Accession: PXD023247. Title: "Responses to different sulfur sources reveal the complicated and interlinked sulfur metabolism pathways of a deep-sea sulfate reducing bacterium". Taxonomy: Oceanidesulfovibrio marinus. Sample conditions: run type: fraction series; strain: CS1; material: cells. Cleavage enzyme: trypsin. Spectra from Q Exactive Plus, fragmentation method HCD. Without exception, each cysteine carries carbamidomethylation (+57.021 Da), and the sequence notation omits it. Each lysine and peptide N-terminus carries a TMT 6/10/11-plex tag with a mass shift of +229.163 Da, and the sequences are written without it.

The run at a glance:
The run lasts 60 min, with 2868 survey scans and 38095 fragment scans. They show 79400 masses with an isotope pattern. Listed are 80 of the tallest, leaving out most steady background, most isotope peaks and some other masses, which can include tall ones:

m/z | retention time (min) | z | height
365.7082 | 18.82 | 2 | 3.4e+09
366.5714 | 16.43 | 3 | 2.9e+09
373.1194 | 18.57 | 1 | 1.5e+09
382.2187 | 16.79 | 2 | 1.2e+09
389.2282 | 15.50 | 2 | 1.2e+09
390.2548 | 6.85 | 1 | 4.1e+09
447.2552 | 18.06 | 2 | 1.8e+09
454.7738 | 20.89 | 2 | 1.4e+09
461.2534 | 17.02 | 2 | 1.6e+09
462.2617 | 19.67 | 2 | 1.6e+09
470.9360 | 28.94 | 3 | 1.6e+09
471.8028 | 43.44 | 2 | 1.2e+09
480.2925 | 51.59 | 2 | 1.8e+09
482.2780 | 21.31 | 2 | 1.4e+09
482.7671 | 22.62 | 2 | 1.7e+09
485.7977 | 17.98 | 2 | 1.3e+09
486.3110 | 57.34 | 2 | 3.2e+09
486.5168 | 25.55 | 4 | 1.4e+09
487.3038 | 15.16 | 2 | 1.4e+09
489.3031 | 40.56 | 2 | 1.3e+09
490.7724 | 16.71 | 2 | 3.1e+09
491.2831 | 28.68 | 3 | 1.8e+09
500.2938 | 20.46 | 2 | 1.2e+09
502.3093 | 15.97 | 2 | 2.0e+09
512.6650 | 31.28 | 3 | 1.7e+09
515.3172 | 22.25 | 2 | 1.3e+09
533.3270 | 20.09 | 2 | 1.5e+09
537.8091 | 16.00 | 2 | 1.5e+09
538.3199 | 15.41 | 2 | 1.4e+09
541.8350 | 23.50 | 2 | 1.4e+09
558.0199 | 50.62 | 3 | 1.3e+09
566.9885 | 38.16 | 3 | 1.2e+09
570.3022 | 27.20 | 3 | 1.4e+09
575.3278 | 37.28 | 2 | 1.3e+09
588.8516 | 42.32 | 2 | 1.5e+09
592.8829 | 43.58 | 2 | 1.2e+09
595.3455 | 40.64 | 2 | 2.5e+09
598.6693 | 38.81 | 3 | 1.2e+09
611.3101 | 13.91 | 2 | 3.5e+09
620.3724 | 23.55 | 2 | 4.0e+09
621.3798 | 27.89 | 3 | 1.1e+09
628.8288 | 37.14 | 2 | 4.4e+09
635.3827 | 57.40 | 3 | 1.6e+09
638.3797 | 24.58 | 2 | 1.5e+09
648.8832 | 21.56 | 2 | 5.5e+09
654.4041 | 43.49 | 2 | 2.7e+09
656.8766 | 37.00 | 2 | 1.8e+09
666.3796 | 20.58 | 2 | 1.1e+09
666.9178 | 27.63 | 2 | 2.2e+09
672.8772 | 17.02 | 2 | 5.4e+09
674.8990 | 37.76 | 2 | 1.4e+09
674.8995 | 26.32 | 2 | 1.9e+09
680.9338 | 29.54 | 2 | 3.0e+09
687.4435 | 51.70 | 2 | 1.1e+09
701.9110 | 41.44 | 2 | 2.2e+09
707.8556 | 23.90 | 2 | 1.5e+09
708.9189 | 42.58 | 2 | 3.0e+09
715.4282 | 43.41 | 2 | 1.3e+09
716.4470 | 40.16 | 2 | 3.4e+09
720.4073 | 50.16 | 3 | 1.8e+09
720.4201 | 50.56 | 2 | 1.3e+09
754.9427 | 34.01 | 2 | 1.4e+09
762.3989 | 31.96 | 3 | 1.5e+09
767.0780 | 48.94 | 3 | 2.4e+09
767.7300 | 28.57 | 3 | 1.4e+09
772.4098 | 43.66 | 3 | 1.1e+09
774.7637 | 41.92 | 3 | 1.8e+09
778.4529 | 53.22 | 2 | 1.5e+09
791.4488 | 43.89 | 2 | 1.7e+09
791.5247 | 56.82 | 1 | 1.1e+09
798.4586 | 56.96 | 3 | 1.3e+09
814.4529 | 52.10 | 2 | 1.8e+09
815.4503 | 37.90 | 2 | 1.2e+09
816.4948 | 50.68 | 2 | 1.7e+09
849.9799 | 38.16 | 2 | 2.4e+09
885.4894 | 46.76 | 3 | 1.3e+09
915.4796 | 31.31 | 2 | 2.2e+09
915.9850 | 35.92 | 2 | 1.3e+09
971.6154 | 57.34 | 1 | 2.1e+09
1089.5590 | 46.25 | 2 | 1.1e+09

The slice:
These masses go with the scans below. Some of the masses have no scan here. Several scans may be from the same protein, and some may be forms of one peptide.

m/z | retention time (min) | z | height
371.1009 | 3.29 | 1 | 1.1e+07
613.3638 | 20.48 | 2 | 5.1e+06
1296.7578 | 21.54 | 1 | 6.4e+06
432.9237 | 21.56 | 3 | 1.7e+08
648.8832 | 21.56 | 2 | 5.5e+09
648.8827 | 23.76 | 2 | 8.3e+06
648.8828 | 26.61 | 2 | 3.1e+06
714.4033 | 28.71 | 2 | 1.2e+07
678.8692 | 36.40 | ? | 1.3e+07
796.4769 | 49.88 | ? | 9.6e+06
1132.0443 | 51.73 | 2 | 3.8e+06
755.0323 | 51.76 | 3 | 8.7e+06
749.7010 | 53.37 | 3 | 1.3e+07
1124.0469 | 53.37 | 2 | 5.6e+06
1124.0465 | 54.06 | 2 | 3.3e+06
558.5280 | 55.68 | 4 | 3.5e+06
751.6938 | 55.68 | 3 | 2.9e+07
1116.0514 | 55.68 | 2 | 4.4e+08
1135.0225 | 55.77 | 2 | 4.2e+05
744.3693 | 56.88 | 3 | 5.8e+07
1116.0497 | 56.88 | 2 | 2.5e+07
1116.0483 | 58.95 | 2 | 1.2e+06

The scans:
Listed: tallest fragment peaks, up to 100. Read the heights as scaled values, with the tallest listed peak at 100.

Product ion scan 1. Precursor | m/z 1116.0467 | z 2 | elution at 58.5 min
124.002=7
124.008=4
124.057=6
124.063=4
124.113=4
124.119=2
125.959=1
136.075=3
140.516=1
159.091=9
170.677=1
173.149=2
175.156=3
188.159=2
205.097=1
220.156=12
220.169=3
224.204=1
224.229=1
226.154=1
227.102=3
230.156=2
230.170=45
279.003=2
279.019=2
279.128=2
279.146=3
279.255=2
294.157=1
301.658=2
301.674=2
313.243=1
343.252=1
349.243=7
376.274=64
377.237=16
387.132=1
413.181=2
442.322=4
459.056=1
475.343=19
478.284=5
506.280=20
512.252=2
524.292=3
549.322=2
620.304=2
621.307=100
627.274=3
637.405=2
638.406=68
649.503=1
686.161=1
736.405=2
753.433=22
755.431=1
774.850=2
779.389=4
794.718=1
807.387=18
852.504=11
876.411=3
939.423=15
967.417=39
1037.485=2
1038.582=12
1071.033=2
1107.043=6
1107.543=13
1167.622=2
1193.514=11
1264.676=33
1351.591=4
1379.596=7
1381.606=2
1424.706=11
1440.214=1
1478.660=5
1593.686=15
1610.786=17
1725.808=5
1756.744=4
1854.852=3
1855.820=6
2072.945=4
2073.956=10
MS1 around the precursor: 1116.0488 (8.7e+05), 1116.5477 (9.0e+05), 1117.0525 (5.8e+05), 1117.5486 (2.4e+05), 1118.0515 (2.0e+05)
Putative peptide: FEDWCPEWVDYVK, 99%
Matched peaks:
136.075: imm Y
159.091: imm W
227.102: PE internal
230.170: whole tag
349.243: a1
376.274: y1
377.237: b1
387.132: CPE internal
413.181: PEW internal
475.343: y2
478.284: a2
506.280: b2
512.252: PEWV internal
621.307: b3
627.274: PEWVD internal
638.406: y3
736.405: y4-NH3
753.433: y4
779.389: a4
807.387: b4
852.504: y5
939.423: a5
967.417: b5
1038.582: y6
1107.043: prec-H2O(2+)
1107.543: prec-NH3(2+)
1167.622: y7
1193.514: b7
1264.676: y8
1351.591: a8
1379.596: b8
1424.706: y9
1478.660: b9
1593.686: b10
1610.786: y10
1725.808: y11
1756.744: b11
1854.852: y12
1855.820: b12

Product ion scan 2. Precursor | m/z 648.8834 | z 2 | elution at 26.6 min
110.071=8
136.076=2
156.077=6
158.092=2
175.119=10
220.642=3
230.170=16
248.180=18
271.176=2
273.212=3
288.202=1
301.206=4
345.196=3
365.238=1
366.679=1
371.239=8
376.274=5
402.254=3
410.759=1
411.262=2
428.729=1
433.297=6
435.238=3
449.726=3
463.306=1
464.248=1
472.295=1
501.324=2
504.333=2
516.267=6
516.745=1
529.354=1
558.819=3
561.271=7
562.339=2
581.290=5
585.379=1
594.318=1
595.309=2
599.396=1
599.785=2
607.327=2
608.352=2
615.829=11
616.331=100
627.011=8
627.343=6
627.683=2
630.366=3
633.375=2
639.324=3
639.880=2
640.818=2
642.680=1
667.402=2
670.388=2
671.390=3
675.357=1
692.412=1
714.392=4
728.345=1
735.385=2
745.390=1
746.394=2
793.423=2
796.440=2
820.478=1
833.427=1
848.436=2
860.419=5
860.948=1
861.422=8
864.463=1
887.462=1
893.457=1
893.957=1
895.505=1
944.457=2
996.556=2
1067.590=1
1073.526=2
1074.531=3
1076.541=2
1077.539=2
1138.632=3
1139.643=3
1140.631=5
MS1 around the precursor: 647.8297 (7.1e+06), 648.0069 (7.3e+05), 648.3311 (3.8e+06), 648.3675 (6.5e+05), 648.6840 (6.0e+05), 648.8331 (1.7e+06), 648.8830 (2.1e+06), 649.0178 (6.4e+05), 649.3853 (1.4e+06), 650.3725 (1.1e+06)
Putative peptide: ATVEYAGK, 90%
Matched peaks:
136.076: imm Y
230.170: whole tag
273.212: a1
301.206: b1
376.274: y1
402.254: b2
433.297: y2
501.324: b3
504.333: y3
630.366: b4
639.880: prec-H2O(2+)
667.402: y4
793.423: b5
796.440: y5
864.463: b6
895.505: y6
996.556: y7
Likely also present: DTDLADM(+15.99)LR, charge 2, m/z 647.83; its peaks: y1 175.119, y2 288.202, y3 435.238, b3 561.271, b5 745.390, b6 860.419

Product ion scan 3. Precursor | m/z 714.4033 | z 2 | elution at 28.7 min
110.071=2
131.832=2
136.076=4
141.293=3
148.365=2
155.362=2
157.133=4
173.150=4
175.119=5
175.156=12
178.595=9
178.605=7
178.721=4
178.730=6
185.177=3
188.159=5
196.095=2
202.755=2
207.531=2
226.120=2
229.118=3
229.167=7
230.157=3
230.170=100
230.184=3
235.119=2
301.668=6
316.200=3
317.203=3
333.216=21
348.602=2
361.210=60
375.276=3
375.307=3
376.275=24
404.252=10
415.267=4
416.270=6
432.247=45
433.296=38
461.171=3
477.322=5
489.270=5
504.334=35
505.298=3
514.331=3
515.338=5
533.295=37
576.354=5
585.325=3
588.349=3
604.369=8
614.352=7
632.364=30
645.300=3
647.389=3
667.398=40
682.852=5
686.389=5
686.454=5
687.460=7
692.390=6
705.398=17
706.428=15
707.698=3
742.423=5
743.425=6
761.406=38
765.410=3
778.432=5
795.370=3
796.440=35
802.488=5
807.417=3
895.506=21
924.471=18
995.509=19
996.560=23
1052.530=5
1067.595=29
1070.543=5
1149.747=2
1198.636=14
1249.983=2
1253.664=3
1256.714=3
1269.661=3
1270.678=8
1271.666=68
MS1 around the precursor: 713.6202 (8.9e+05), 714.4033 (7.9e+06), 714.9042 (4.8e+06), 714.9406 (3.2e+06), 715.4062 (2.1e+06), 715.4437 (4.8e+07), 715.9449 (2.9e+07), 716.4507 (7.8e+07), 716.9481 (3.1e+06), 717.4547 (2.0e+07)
Relative to scan 2, this peptide measures about 131.04 Da heavier. Recurring here: that scan's y1, y2, y3, y4, y5, y6 and y7. Moved by the same mass: scan 2's b1 to 432.247 (b2 here), b2 to 533.295 (b3 here), b3 to 632.364 (b4 here), b4 to 761.406 (b5 here), b5 to 924.471 (b6 here).
Putative peptide: MATVEYAGK, 99%
Matched peaks:
136.076: imm Y
229.118: VE internal
230.170: whole tag
333.216: a1
361.210: b1
376.275: y1
404.252: a2
416.270: y2-NH3
432.247: b2
433.296: y2
504.334: y3
505.298: a3
533.295: b3
604.369: a4
614.352: b4-H2O
632.364: b4
667.398: y4
705.398: prec-H2O(2+)
761.406: b5
778.432: y5-H2O
796.440: y5
895.506: y6
924.471: b6
995.509: b7
996.560: y7
1052.530: b8
1067.595: y8

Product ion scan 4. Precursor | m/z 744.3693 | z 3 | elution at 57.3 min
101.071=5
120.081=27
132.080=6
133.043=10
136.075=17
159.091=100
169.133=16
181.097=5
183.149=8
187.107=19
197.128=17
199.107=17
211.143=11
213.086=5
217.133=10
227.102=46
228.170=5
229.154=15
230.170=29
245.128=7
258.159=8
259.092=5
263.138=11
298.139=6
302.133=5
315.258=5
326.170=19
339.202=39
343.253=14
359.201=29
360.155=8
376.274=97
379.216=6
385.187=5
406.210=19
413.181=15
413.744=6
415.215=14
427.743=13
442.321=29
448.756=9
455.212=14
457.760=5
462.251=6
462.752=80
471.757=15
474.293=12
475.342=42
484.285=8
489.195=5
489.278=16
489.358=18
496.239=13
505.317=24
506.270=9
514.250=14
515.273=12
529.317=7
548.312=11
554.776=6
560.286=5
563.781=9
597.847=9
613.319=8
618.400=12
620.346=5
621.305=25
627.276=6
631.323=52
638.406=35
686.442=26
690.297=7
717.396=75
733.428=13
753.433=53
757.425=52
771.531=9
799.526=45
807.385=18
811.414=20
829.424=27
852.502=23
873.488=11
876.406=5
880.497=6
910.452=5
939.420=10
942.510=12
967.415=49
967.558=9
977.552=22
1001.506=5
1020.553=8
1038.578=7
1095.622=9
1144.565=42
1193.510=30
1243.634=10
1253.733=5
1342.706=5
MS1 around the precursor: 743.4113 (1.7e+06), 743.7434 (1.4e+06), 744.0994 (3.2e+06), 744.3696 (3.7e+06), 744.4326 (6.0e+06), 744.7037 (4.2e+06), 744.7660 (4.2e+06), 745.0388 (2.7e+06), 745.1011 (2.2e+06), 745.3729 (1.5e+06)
The same neutral mass as scan 1, in a different charge state. Shared peaks include that scan's b5, b7, y1, y2, y3, y4, y5 and y6.
Putative peptide: FEDWCPEWVDYVK, 99%
Matched peaks:
120.081: imm F
133.043: imm C(cam)
136.075: imm Y
159.091: imm W
230.170: whole tag
376.274: y1
413.181: PEW internal
475.342: y2
621.305: b3
627.276: PEWVD internal
638.406: y3
753.433: y4
807.385: b4
852.502: y5
939.420: a5
967.415: b5
1038.578: y6
1193.510: b7

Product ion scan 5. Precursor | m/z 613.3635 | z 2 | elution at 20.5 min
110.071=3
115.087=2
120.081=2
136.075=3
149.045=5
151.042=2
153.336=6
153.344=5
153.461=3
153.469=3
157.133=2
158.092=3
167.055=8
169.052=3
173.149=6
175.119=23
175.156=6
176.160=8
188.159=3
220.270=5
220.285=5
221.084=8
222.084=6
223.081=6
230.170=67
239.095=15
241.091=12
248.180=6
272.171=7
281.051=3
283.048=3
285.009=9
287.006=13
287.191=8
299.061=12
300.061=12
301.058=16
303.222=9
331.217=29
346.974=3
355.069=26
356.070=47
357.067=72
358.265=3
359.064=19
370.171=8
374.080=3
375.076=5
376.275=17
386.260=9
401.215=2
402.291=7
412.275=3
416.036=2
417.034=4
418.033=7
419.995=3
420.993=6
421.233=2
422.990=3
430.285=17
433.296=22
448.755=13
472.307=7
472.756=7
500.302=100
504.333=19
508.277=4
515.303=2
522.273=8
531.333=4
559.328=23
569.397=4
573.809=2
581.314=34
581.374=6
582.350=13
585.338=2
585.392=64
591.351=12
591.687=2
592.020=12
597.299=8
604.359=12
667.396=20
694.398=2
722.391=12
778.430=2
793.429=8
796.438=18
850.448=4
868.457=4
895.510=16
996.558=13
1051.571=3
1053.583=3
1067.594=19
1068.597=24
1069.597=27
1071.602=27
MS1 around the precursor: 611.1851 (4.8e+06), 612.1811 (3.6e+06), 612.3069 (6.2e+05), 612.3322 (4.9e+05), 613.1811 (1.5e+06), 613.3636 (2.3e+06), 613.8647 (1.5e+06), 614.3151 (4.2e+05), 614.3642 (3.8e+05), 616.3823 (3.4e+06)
Compared with scan 2, this peptide measures about 71.04 Da lighter. The peaks in common include that scan's y1, y2, y3, y4, y5 and y6. Moved by the same mass: scan 2's b2 to 331.217 (b1 here), b3 to 430.285 (b2 here), b4 to 559.328 (b3 here), b5 to 722.391 (b4 here), b6 to 793.429 (b5 here).
Putative peptide: TVEYAGK, 99%
Matched peaks:
136.075: imm Y
230.170: whole tag
303.222: a1
331.217: b1
358.265: y1-H2O
376.275: y1
402.291: a2
412.275: b2-H2O
430.285: b2
433.296: y2
504.333: y3
531.333: a3
559.328: b3
604.359: prec-H2O(2+)
667.396: y4
694.398: a4
722.391: b4
778.430: y5-H2O
793.429: b5
796.438: y5
850.448: b6
895.510: y6

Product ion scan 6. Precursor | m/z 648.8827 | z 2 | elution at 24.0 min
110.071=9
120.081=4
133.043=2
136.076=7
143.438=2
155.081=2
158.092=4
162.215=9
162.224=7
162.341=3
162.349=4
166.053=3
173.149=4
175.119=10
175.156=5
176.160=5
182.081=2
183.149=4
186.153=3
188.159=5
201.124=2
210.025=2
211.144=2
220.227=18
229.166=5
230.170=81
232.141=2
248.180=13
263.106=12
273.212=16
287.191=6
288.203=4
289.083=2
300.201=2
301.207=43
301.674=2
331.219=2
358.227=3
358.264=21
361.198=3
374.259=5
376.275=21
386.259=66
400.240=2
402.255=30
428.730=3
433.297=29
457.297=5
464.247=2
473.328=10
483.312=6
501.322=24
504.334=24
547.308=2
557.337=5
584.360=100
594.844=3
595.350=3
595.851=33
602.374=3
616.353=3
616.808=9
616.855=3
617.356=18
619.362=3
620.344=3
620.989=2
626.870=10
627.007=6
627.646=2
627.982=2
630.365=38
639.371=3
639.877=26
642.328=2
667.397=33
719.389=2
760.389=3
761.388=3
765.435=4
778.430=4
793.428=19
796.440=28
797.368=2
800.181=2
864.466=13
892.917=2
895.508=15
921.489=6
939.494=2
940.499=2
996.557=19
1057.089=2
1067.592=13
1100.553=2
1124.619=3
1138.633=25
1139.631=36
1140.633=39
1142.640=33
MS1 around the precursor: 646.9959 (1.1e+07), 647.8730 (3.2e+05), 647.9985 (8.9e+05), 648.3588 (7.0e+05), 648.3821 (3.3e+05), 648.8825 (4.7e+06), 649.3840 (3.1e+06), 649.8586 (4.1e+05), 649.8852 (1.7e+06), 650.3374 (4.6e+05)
Same precursor as scan 2, but 3 min earlier. Shared peaks include scan 2's b6, y1, y2, y3, y4, y5, y6 and y7.
Putative peptide: ATVEYAGK, 99%
Matched peaks:
136.076: imm Y
230.170: whole tag
273.212: a1
301.207: b1
358.264: y1-H2O
374.259: a2
376.275: y1
402.255: b2
433.297: y2
473.328: a3
483.312: b3-H2O
501.322: b3
504.334: y3
602.374: a4
630.365: b4
639.877: prec-H2O(2+)
667.397: y4
765.435: a5
778.430: y5-H2O
793.428: b5
796.440: y5
864.466: b6
895.508: y6
921.489: b7
996.557: y7

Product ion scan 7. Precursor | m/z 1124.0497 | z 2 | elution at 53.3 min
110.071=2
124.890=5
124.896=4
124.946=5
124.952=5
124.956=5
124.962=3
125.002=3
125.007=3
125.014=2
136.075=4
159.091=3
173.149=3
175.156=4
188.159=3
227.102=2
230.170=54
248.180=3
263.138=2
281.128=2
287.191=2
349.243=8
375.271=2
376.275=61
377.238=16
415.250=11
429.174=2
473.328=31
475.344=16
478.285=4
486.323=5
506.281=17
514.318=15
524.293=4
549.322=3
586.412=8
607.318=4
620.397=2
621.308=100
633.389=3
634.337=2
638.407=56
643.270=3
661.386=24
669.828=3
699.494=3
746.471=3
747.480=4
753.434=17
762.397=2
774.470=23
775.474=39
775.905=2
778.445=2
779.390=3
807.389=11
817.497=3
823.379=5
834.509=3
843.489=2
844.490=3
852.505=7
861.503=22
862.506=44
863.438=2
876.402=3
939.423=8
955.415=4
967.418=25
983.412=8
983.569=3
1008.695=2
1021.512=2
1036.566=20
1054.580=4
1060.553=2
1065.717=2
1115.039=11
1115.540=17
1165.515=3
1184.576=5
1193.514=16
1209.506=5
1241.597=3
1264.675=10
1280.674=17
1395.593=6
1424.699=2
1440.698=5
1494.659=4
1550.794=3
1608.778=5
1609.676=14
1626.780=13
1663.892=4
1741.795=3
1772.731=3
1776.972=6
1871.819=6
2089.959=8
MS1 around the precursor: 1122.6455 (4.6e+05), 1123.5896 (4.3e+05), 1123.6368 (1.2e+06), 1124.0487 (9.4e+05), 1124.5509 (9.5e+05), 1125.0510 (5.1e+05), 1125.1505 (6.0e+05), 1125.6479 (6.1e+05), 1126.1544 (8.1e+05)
Compared with scan 4, this peptide measures about 16.00 Da heavier. Recurring here: scan 4's b4, b5, b7, y1, y2, y3, y4 and y5. Shifted by that mass: scan 4's y6 to 1054.580.
Putative peptide: FEDWCPEW(+15.99)VDYVK, 75%
Matched peaks:
136.075: imm Y
159.091: imm W
227.102: PE internal
230.170: whole tag
263.138: YV internal
349.243: a1
376.275: y1
377.238: b1
429.174: PEW(+15.99) internal
475.344: y2
478.285: a2
506.281: b2
620.397: y3-H2O
621.308: b3
638.407: y3
643.270: PEW(+15.99)VD internal
753.434: y4
779.390: a4
807.389: b4
852.505: y5
939.423: a5
967.418: b5
1036.566: y6-H2O
1054.580: y6
1115.039: prec-H2O(2+)
1115.540: prec-NH3(2+)
1165.515: a7
1193.514: b7
1280.674: y8
1395.593: b8
1440.698: y9
1494.659: b9
1608.778: y10-H2O
1609.676: b10
1626.780: y10
1741.795: y11
1772.731: b11
1871.819: b12

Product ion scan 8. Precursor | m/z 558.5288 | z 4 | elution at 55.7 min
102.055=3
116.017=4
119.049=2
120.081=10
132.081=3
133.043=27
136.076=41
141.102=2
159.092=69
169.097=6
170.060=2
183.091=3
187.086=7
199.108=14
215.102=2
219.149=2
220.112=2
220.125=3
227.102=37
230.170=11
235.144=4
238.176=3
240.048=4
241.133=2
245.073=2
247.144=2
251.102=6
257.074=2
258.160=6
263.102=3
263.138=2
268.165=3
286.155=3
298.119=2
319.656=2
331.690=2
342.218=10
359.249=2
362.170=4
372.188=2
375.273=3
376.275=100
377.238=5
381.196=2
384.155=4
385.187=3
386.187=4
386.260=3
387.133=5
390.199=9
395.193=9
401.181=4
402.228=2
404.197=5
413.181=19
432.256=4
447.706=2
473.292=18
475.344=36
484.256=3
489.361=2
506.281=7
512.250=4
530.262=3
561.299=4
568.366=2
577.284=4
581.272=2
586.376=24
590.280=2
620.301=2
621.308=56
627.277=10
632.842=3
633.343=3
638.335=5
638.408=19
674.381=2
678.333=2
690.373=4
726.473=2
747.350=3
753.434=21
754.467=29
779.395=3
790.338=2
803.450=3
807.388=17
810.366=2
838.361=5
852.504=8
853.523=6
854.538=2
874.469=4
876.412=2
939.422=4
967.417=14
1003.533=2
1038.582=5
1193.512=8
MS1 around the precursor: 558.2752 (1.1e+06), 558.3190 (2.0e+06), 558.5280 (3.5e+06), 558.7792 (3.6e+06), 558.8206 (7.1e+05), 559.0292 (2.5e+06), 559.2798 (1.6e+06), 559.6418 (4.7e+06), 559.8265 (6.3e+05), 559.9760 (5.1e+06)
The same neutral mass as scan 4, in a different charge state, but 2 min earlier. Shared peaks include scan 4's b5, b7, y1, y2, y3, y4, y5 and y6.
Putative peptide: FEDWCPEWVDYVK, 99%
Matched peaks:
102.055: imm E
120.081: imm F
133.043: imm C(cam)
136.076: imm Y
159.092: imm W
199.108: PE-CO internal
215.102: VD internal
227.102: PE internal
230.170: whole tag
235.144: YV-CO internal
238.176: y2(2+)
258.160: WV-CO internal
263.138: YV internal
286.155: WV internal
359.249: y1-NH3
376.275: y1
377.238: b1
387.133: CPE internal
401.181: WVD internal
413.181: PEW internal
475.344: y2
506.281: b2
512.250: PEWV internal
621.308: b3
627.277: PEWVD internal
632.842: y8(2+)
633.343: y8(2+) iso1
638.408: y3
753.434: y4
779.395: a4
790.338: PEWVDY internal
807.388: b4
852.504: y5
939.422: a5
967.417: b5
1038.582: y6
1193.512: b7

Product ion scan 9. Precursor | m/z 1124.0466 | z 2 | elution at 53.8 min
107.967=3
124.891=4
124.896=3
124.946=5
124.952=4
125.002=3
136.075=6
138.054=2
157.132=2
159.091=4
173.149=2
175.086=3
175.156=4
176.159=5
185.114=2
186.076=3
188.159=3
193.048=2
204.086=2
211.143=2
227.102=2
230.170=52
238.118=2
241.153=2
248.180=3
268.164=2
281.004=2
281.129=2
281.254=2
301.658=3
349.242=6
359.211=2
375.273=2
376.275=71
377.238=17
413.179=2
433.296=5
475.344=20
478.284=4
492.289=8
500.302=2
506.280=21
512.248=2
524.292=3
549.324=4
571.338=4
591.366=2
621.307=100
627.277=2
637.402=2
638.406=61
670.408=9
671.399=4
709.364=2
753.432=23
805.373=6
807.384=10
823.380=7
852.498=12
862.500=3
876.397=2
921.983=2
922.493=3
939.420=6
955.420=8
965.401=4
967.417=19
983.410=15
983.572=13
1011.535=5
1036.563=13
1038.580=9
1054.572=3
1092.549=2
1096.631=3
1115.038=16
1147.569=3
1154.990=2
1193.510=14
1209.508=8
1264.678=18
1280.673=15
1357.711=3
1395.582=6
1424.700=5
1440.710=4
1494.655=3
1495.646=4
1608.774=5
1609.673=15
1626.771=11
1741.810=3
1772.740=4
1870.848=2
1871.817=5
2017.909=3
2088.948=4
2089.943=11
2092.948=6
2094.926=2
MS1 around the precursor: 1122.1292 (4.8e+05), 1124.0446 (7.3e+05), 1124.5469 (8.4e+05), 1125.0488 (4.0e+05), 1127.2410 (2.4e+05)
Relative to scan 8, this peptide measures about 15.99 Da heavier. Shared peaks include scan 8's b2, b3, y1, y2, y3, y4, y5 and y6. Moved by the same mass: that scan's b4 to 823.380, b5 to 983.410, b7 to 1209.508.
Putative peptide: FEDW(+15.99)CPEWVDYVK, 75%
Matched peaks:
136.075: imm Y
159.091: imm W
227.102: PE internal
230.170: whole tag
349.242: a1
376.275: y1
377.238: b1
413.179: PEW internal
475.344: y2
478.284: a2
506.280: b2
512.248: PEWV internal
621.307: b3
627.277: PEWVD internal
638.406: y3
753.432: y4
805.373: b4-H2O
823.380: b4
852.498: y5
955.420: a5
965.401: b5-H2O
983.410: b5
1038.580: y6
1115.038: prec-H2O(2+)
1209.508: b7
1264.678: y8
1395.582: b8
1424.700: y9
1494.655: b9
1495.646: b9 iso1
1608.774: y10-H2O
1609.673: b10
1626.771: y10
1741.810: y11
1772.740: b11
1870.848: y12
1871.817: b12

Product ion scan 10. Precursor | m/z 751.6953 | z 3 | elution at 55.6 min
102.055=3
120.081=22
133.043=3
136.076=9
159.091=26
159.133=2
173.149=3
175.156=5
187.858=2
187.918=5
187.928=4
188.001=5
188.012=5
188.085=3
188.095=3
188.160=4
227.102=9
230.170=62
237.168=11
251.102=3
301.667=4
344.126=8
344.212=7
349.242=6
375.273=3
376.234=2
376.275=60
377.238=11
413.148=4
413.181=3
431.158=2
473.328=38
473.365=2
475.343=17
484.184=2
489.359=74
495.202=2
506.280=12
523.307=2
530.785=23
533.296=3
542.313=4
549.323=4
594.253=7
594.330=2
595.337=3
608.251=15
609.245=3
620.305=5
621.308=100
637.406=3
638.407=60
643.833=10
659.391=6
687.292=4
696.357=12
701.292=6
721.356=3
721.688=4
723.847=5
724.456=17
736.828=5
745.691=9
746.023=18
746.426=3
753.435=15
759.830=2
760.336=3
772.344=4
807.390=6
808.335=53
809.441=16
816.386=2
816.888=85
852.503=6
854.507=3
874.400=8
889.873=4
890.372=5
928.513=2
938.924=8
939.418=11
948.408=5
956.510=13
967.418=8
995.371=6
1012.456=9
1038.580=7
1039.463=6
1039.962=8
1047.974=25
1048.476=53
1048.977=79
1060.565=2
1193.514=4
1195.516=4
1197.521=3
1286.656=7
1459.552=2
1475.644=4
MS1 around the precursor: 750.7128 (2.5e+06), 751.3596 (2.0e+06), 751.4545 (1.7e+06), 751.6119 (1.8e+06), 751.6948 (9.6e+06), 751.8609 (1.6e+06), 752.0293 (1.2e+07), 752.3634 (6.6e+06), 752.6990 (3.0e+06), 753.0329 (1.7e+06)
Putative peptide: no reliable match

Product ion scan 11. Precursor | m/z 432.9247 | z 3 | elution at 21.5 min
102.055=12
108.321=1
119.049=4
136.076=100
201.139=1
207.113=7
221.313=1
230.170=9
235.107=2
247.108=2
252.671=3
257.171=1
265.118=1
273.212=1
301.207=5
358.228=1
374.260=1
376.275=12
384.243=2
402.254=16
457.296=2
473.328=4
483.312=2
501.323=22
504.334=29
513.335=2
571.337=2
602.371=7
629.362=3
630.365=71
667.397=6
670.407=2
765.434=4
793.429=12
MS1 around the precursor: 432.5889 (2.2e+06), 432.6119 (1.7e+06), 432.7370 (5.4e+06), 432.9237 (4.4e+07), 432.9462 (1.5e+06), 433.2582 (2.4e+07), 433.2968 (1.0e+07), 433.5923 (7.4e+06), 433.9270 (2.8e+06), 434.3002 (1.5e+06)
The same neutral mass as scan 2, in a different charge state, but 5 min earlier. Shared peaks include scan 2's b1, b2, b3, b4, b5, y1, y3 and y4.
Putative peptide: ATVEYAGK, 99%
Matched peaks:
102.055: imm E
136.076: imm Y
207.113: YA-CO internal
230.170: whole tag
235.107: YA internal
252.671: y3(2+)
273.212: a1
301.207: b1
374.260: a2
376.275: y1
384.243: b2-H2O
402.254: b2
473.328: a3
483.312: b3-H2O
501.323: b3
504.334: y3
602.371: a4
630.365: b4
667.397: y4
765.434: a5
793.429: b5

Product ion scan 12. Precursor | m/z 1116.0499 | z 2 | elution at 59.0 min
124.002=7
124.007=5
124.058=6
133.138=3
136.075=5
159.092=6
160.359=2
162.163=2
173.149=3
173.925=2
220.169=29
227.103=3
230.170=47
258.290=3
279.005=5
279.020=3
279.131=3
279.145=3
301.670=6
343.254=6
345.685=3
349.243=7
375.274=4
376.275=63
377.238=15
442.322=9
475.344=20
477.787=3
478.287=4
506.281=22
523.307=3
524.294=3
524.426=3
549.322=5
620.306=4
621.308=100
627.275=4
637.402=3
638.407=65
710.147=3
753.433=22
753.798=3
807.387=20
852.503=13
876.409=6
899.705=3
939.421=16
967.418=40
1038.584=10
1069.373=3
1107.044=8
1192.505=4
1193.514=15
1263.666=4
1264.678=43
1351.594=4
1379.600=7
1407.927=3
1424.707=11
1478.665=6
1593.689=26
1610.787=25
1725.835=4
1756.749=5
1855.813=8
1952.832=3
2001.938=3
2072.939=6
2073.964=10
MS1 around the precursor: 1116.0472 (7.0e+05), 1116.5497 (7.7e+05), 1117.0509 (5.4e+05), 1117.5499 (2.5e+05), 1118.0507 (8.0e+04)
Same neutral mass as scan 4, in a different charge state, but 2 min later. Recurring here: that scan's b5, b7, y1, y2, y3, y4, y5 and y6.
Putative peptide: FEDWCPEWVDYVK, 99%
Matched peaks:
136.075: imm Y
159.092: imm W
227.103: PE internal
230.170: whole tag
349.243: a1
376.275: y1
377.238: b1
475.344: y2
478.287: a2
506.281: b2
621.308: b3
627.275: PEWVD internal
638.407: y3
753.433: y4
807.387: b4
852.503: y5
939.421: a5
967.418: b5
1038.584: y6
1107.044: prec-H2O(2+)
1193.514: b7
1264.678: y8
1351.594: a8
1379.600: b8
1424.707: y9
1478.665: b9
1593.689: b10
1610.787: y10
1756.749: b11
1855.813: b12

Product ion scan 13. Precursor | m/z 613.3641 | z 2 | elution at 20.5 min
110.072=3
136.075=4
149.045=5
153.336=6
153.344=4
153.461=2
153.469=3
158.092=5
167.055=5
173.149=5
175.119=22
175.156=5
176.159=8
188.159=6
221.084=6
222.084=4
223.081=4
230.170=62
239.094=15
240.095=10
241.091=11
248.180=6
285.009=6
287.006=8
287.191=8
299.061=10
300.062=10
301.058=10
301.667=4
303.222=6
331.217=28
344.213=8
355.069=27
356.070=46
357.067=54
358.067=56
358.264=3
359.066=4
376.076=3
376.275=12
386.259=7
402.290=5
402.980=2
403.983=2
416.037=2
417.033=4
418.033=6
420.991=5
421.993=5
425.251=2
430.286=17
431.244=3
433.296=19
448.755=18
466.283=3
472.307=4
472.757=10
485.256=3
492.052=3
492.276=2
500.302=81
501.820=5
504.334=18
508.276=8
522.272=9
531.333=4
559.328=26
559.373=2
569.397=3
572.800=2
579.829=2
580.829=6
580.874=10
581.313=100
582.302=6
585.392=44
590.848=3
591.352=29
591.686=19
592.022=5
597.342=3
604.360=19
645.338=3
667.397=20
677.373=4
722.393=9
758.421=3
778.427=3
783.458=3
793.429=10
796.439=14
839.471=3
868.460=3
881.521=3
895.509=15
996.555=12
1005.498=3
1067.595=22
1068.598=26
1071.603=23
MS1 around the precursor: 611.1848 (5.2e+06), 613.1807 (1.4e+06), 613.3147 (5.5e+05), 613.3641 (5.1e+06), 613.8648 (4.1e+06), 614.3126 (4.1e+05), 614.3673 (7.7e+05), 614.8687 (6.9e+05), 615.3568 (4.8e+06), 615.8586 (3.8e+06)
Same precursor as scan 5 and at about the same time. Shared peaks include that scan's b4, b5, y1, y2, y3, y4, y5 and y6.
Putative peptide: TVEYAGK, 99%
Matched peaks:
136.075: imm Y
230.170: whole tag
303.222: a1
331.217: b1
358.264: y1-H2O
376.275: y1
402.290: a2
430.286: b2
433.296: y2
504.334: y3
531.333: a3
559.328: b3
604.360: prec-H2O(2+)
667.397: y4
722.393: b4
778.427: y5-H2O
793.429: b5
796.439: y5
895.509: y6

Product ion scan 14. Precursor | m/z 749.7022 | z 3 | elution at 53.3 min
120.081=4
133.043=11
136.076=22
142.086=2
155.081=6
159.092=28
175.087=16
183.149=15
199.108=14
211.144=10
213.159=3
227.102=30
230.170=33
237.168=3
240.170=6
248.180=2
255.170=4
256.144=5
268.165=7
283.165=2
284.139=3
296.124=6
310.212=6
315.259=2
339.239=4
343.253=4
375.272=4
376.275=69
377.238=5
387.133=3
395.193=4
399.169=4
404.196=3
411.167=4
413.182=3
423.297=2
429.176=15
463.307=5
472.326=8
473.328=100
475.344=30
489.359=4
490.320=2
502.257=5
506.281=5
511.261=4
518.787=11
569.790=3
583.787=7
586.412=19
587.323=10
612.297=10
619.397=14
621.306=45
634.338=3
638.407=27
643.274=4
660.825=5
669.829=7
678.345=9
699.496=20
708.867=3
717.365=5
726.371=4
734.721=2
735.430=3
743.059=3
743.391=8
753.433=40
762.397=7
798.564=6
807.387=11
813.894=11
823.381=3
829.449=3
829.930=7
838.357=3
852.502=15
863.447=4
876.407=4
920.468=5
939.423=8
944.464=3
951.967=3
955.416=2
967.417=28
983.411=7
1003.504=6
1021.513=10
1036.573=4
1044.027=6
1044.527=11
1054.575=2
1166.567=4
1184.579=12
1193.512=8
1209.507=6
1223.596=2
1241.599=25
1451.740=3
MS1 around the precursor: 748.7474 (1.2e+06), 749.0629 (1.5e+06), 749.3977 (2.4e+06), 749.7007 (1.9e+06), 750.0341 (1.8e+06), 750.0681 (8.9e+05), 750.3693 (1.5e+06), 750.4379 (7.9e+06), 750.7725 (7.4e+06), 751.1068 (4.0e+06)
Compared with scan 8, this peptide measures about 16.00 Da heavier. Shared peaks include scan 8's b4, b5, b7, y1, y2, y3, y4 and y5. Moved by the same mass: scan 8's y6 to 1054.575.
Putative peptide: FEDWCPEW(+15.99)VDYVK, 75%
Matched peaks:
120.081: imm F
133.043: imm C(cam)
136.076: imm Y
159.092: imm W
230.170: whole tag
376.275: y1
377.238: b1
387.133: CPE internal
411.167: PEW(+15.99)-H2O internal
429.176: PEW(+15.99) internal
475.344: y2
506.281: b2
518.787: y6-H2O(2+)
621.306: b3
638.407: y3
643.274: PEW(+15.99)VD internal
735.430: y4-H2O
753.433: y4
807.387: b4
813.894: y10(2+)
852.502: y5
939.423: a5
967.417: b5
1036.573: y6-H2O
1054.575: y6
1193.512: b7

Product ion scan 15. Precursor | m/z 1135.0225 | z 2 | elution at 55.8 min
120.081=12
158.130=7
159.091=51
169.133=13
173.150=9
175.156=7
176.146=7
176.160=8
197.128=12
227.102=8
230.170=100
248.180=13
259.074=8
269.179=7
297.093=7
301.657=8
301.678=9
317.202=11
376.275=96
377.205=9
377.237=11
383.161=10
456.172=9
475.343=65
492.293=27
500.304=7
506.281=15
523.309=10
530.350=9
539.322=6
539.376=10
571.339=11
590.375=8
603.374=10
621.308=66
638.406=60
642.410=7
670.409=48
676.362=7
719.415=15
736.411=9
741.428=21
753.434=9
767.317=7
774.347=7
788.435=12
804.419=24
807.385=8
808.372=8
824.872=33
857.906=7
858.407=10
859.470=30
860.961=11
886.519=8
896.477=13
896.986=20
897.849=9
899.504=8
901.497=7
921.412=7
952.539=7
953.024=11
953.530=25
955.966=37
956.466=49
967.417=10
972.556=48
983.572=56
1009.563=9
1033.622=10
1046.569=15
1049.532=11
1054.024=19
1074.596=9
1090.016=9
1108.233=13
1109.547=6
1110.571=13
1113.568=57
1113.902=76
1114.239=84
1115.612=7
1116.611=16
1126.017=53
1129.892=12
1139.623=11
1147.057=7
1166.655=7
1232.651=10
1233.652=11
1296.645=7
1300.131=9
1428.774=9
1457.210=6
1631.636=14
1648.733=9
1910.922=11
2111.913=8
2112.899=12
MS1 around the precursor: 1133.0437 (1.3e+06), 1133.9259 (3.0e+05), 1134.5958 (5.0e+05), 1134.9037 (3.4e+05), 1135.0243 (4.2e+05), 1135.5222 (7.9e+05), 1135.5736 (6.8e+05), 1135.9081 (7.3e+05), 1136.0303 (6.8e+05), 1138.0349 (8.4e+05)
Relative to scan 8, this peptide measures about 37.94 Da heavier. Shared peaks include scan 8's b2, b3, b4, b5, y1, y2, y3 and y4.
Putative peptide: FEDWCPEWVDYVK plus a calcium ion in place of two protons (+37.947 Da), site not determined, 90%
Matched peaks:
120.081: imm F
159.091: imm W
230.170: whole tag
376.275: y1
377.237: b1
475.343: y2
506.281: b2
621.308: b3
638.406: y3
736.411: y4-NH3
753.434: y4
807.385: b4
824.872: y10(2+)
967.417: b5
1126.017: prec-H2O(2+)
1631.636: b10
1648.733: y10

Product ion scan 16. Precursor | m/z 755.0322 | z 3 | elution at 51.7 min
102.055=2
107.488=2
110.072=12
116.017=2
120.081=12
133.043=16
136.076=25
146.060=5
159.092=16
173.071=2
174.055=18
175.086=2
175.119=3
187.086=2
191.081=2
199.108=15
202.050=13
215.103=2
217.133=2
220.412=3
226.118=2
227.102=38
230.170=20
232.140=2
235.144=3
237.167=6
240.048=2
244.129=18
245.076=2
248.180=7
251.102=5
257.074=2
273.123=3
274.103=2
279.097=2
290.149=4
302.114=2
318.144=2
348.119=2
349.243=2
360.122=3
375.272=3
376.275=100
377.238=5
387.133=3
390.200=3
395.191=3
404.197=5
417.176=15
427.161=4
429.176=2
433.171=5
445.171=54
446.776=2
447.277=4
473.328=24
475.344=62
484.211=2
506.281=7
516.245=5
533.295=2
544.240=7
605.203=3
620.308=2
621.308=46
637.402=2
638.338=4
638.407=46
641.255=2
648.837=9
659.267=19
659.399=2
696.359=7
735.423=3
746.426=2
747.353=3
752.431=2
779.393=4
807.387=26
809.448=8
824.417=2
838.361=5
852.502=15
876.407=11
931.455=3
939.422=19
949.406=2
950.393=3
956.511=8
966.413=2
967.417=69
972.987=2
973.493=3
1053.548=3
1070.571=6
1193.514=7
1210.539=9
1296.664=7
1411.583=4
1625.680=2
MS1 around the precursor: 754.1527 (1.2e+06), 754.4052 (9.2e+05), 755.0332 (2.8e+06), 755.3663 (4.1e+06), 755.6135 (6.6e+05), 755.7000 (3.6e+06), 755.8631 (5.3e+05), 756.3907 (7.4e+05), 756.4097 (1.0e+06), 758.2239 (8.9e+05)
Compared with scan 8, this peptide measures about 31.99 Da heavier. Recurring here: scan 8's b3, b4, b5, b7, y1, y2, y3 and y5. Moved by the same mass, divided by the ion's charge: scan 8's y6 to 1070.571, y8(2+) to 648.837.
Putative peptide: FEDWCPEW(+31.99)VDYVK, 90%
Matched peaks:
102.055: imm E
120.081: imm F
133.043: imm C(cam)
136.076: imm Y
159.092: imm W
199.108: PE-CO internal
215.103: VD internal
227.102: PE internal
230.170: whole tag
245.076: ED internal
251.102: DY-CO internal
279.097: DY internal
290.149: W(+31.99)V-CO internal
302.114: DW internal
318.144: W(+31.99)V internal
348.119: EW(+31.99) internal
349.243: a1
376.275: y1
377.238: b1
387.133: CPE internal
427.161: PEW(+31.99)-H2O internal
433.171: W(+31.99)VD internal
445.171: PEW(+31.99) internal
475.344: y2
506.281: b2
544.240: PEW(+31.99)V internal
605.203: CPEW(+31.99) internal
621.308: b3
638.407: y3
648.837: y8(2+)
659.267: PEW(+31.99)VD internal
735.423: y4-H2O
779.393: a4
807.387: b4
852.502: y5
939.422: a5
949.406: b5-H2O
967.417: b5
1053.548: y6-NH3
1070.571: y6
1193.514: b7
1296.664: y8
1411.583: b8
1625.680: b10

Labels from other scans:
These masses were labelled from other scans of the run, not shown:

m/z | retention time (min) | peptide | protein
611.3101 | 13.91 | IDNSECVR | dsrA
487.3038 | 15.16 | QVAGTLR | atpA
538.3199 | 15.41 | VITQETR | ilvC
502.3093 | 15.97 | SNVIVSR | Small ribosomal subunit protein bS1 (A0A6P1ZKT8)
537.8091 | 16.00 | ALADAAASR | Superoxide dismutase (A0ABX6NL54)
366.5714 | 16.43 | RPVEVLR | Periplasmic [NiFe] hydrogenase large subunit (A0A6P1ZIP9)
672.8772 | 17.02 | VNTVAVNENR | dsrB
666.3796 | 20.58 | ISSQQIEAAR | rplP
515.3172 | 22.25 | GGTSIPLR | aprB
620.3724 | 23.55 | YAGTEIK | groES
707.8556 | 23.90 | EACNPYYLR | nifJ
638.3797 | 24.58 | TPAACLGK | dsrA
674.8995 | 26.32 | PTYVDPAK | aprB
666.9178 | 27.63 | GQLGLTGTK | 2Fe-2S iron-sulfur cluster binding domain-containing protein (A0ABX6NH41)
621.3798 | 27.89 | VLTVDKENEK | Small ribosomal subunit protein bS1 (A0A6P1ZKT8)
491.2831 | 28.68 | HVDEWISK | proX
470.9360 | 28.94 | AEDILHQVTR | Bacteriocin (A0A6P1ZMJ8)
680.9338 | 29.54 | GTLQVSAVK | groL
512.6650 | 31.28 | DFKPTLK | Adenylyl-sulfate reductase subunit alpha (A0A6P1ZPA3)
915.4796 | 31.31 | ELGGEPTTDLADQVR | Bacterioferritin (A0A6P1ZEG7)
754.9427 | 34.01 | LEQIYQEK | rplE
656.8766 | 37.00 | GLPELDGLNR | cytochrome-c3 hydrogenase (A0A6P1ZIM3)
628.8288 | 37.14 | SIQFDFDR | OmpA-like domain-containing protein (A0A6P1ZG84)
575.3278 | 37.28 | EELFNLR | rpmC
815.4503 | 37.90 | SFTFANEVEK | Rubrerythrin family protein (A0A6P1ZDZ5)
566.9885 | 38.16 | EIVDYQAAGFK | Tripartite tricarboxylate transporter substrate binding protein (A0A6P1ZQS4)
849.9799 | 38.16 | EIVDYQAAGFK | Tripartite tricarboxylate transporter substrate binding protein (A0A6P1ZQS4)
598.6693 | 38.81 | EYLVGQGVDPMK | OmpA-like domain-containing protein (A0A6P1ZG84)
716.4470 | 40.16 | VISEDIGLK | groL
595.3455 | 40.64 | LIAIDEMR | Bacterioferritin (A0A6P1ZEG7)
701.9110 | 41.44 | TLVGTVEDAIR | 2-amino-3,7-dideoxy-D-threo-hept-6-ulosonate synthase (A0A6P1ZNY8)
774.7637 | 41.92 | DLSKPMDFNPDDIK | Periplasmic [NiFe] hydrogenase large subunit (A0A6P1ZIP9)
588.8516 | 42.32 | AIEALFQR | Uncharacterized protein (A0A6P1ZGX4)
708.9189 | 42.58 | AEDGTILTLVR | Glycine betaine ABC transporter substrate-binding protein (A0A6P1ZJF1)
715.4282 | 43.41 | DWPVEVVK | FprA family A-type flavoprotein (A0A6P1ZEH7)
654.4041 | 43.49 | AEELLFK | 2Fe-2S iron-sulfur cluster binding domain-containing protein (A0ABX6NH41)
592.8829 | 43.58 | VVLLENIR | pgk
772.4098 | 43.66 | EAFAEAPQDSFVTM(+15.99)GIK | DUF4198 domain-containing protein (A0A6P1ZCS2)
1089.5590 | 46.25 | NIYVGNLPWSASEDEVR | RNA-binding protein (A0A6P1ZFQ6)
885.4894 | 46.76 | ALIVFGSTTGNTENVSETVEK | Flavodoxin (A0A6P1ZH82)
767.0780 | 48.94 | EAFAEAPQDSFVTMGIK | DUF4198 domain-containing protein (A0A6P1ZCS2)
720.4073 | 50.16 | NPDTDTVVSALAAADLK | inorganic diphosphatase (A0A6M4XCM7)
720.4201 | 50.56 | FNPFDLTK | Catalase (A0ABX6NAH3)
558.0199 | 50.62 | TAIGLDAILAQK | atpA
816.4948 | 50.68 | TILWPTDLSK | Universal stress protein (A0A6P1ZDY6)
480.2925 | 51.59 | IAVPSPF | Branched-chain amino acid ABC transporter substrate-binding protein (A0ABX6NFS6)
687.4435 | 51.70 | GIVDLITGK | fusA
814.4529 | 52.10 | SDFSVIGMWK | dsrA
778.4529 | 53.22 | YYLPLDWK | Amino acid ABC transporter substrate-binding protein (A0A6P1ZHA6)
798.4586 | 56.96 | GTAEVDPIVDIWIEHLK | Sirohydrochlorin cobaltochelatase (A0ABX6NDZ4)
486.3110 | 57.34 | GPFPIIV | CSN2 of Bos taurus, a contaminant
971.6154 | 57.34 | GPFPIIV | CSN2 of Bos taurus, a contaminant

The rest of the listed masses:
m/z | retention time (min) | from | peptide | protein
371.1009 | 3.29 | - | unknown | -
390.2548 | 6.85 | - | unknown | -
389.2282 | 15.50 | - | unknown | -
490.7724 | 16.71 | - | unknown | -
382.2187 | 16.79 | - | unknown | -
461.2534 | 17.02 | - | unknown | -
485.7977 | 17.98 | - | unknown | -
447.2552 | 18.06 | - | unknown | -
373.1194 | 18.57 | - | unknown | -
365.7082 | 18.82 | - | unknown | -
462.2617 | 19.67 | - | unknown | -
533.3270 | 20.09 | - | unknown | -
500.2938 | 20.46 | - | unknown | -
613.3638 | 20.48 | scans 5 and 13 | TVEYAGK | tusE
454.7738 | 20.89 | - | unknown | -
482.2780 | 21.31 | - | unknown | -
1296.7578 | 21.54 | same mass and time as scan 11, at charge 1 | ATVEYAGK | tusE
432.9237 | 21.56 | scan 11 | ATVEYAGK | tusE
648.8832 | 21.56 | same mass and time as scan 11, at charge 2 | ATVEYAGK | tusE
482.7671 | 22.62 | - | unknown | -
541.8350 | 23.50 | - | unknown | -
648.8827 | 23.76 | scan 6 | ATVEYAGK | tusE
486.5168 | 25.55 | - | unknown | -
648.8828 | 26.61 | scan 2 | ATVEYAGK | tusE
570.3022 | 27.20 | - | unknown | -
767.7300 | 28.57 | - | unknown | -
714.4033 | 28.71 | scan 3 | MATVEYAGK | tusE
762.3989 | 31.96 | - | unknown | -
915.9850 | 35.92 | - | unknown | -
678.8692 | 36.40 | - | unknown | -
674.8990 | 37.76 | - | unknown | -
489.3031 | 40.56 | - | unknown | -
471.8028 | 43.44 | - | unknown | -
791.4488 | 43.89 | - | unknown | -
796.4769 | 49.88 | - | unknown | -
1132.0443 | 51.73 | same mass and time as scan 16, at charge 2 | FEDWCPEW(+31.99)VDYVK | tusE
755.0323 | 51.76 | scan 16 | FEDWCPEW(+31.99)VDYVK | tusE
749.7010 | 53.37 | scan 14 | FEDWCPEW(+15.99)VDYVK (uncertain) | tusE, if the peptide is right
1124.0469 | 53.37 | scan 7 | FEDWCPEW(+15.99)VDYVK (uncertain) | tusE, if the peptide is right
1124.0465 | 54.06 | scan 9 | FEDW(+15.99)CPEWVDYVK (uncertain) | tusE, if the peptide is right
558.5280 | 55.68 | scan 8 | FEDWCPEWVDYVK | tusE
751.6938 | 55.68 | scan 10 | unknown | -
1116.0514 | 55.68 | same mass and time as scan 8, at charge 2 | FEDWCPEWVDYVK | tusE
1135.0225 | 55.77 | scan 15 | FEDWCPEWVDYVK plus a calcium ion in place of two protons (+37.947 Da), site not determined | tusE
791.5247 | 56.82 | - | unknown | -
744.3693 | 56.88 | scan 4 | FEDWCPEWVDYVK | tusE
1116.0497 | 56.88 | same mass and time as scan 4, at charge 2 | FEDWCPEWVDYVK | tusE
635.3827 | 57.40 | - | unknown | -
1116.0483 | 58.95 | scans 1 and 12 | FEDWCPEWVDYVK | tusE

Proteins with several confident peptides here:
- Scans 1, 2, 3, 4, 5, 6, 8, 11, 12, 13, 15 and 16: 4 peptides of Sulfite reductase (tusE, A0A6P1ZFL0). These scans cover residues 1-9 and 22-34 of its 105 residues. Scans 7, 9 and 14 may belong here too.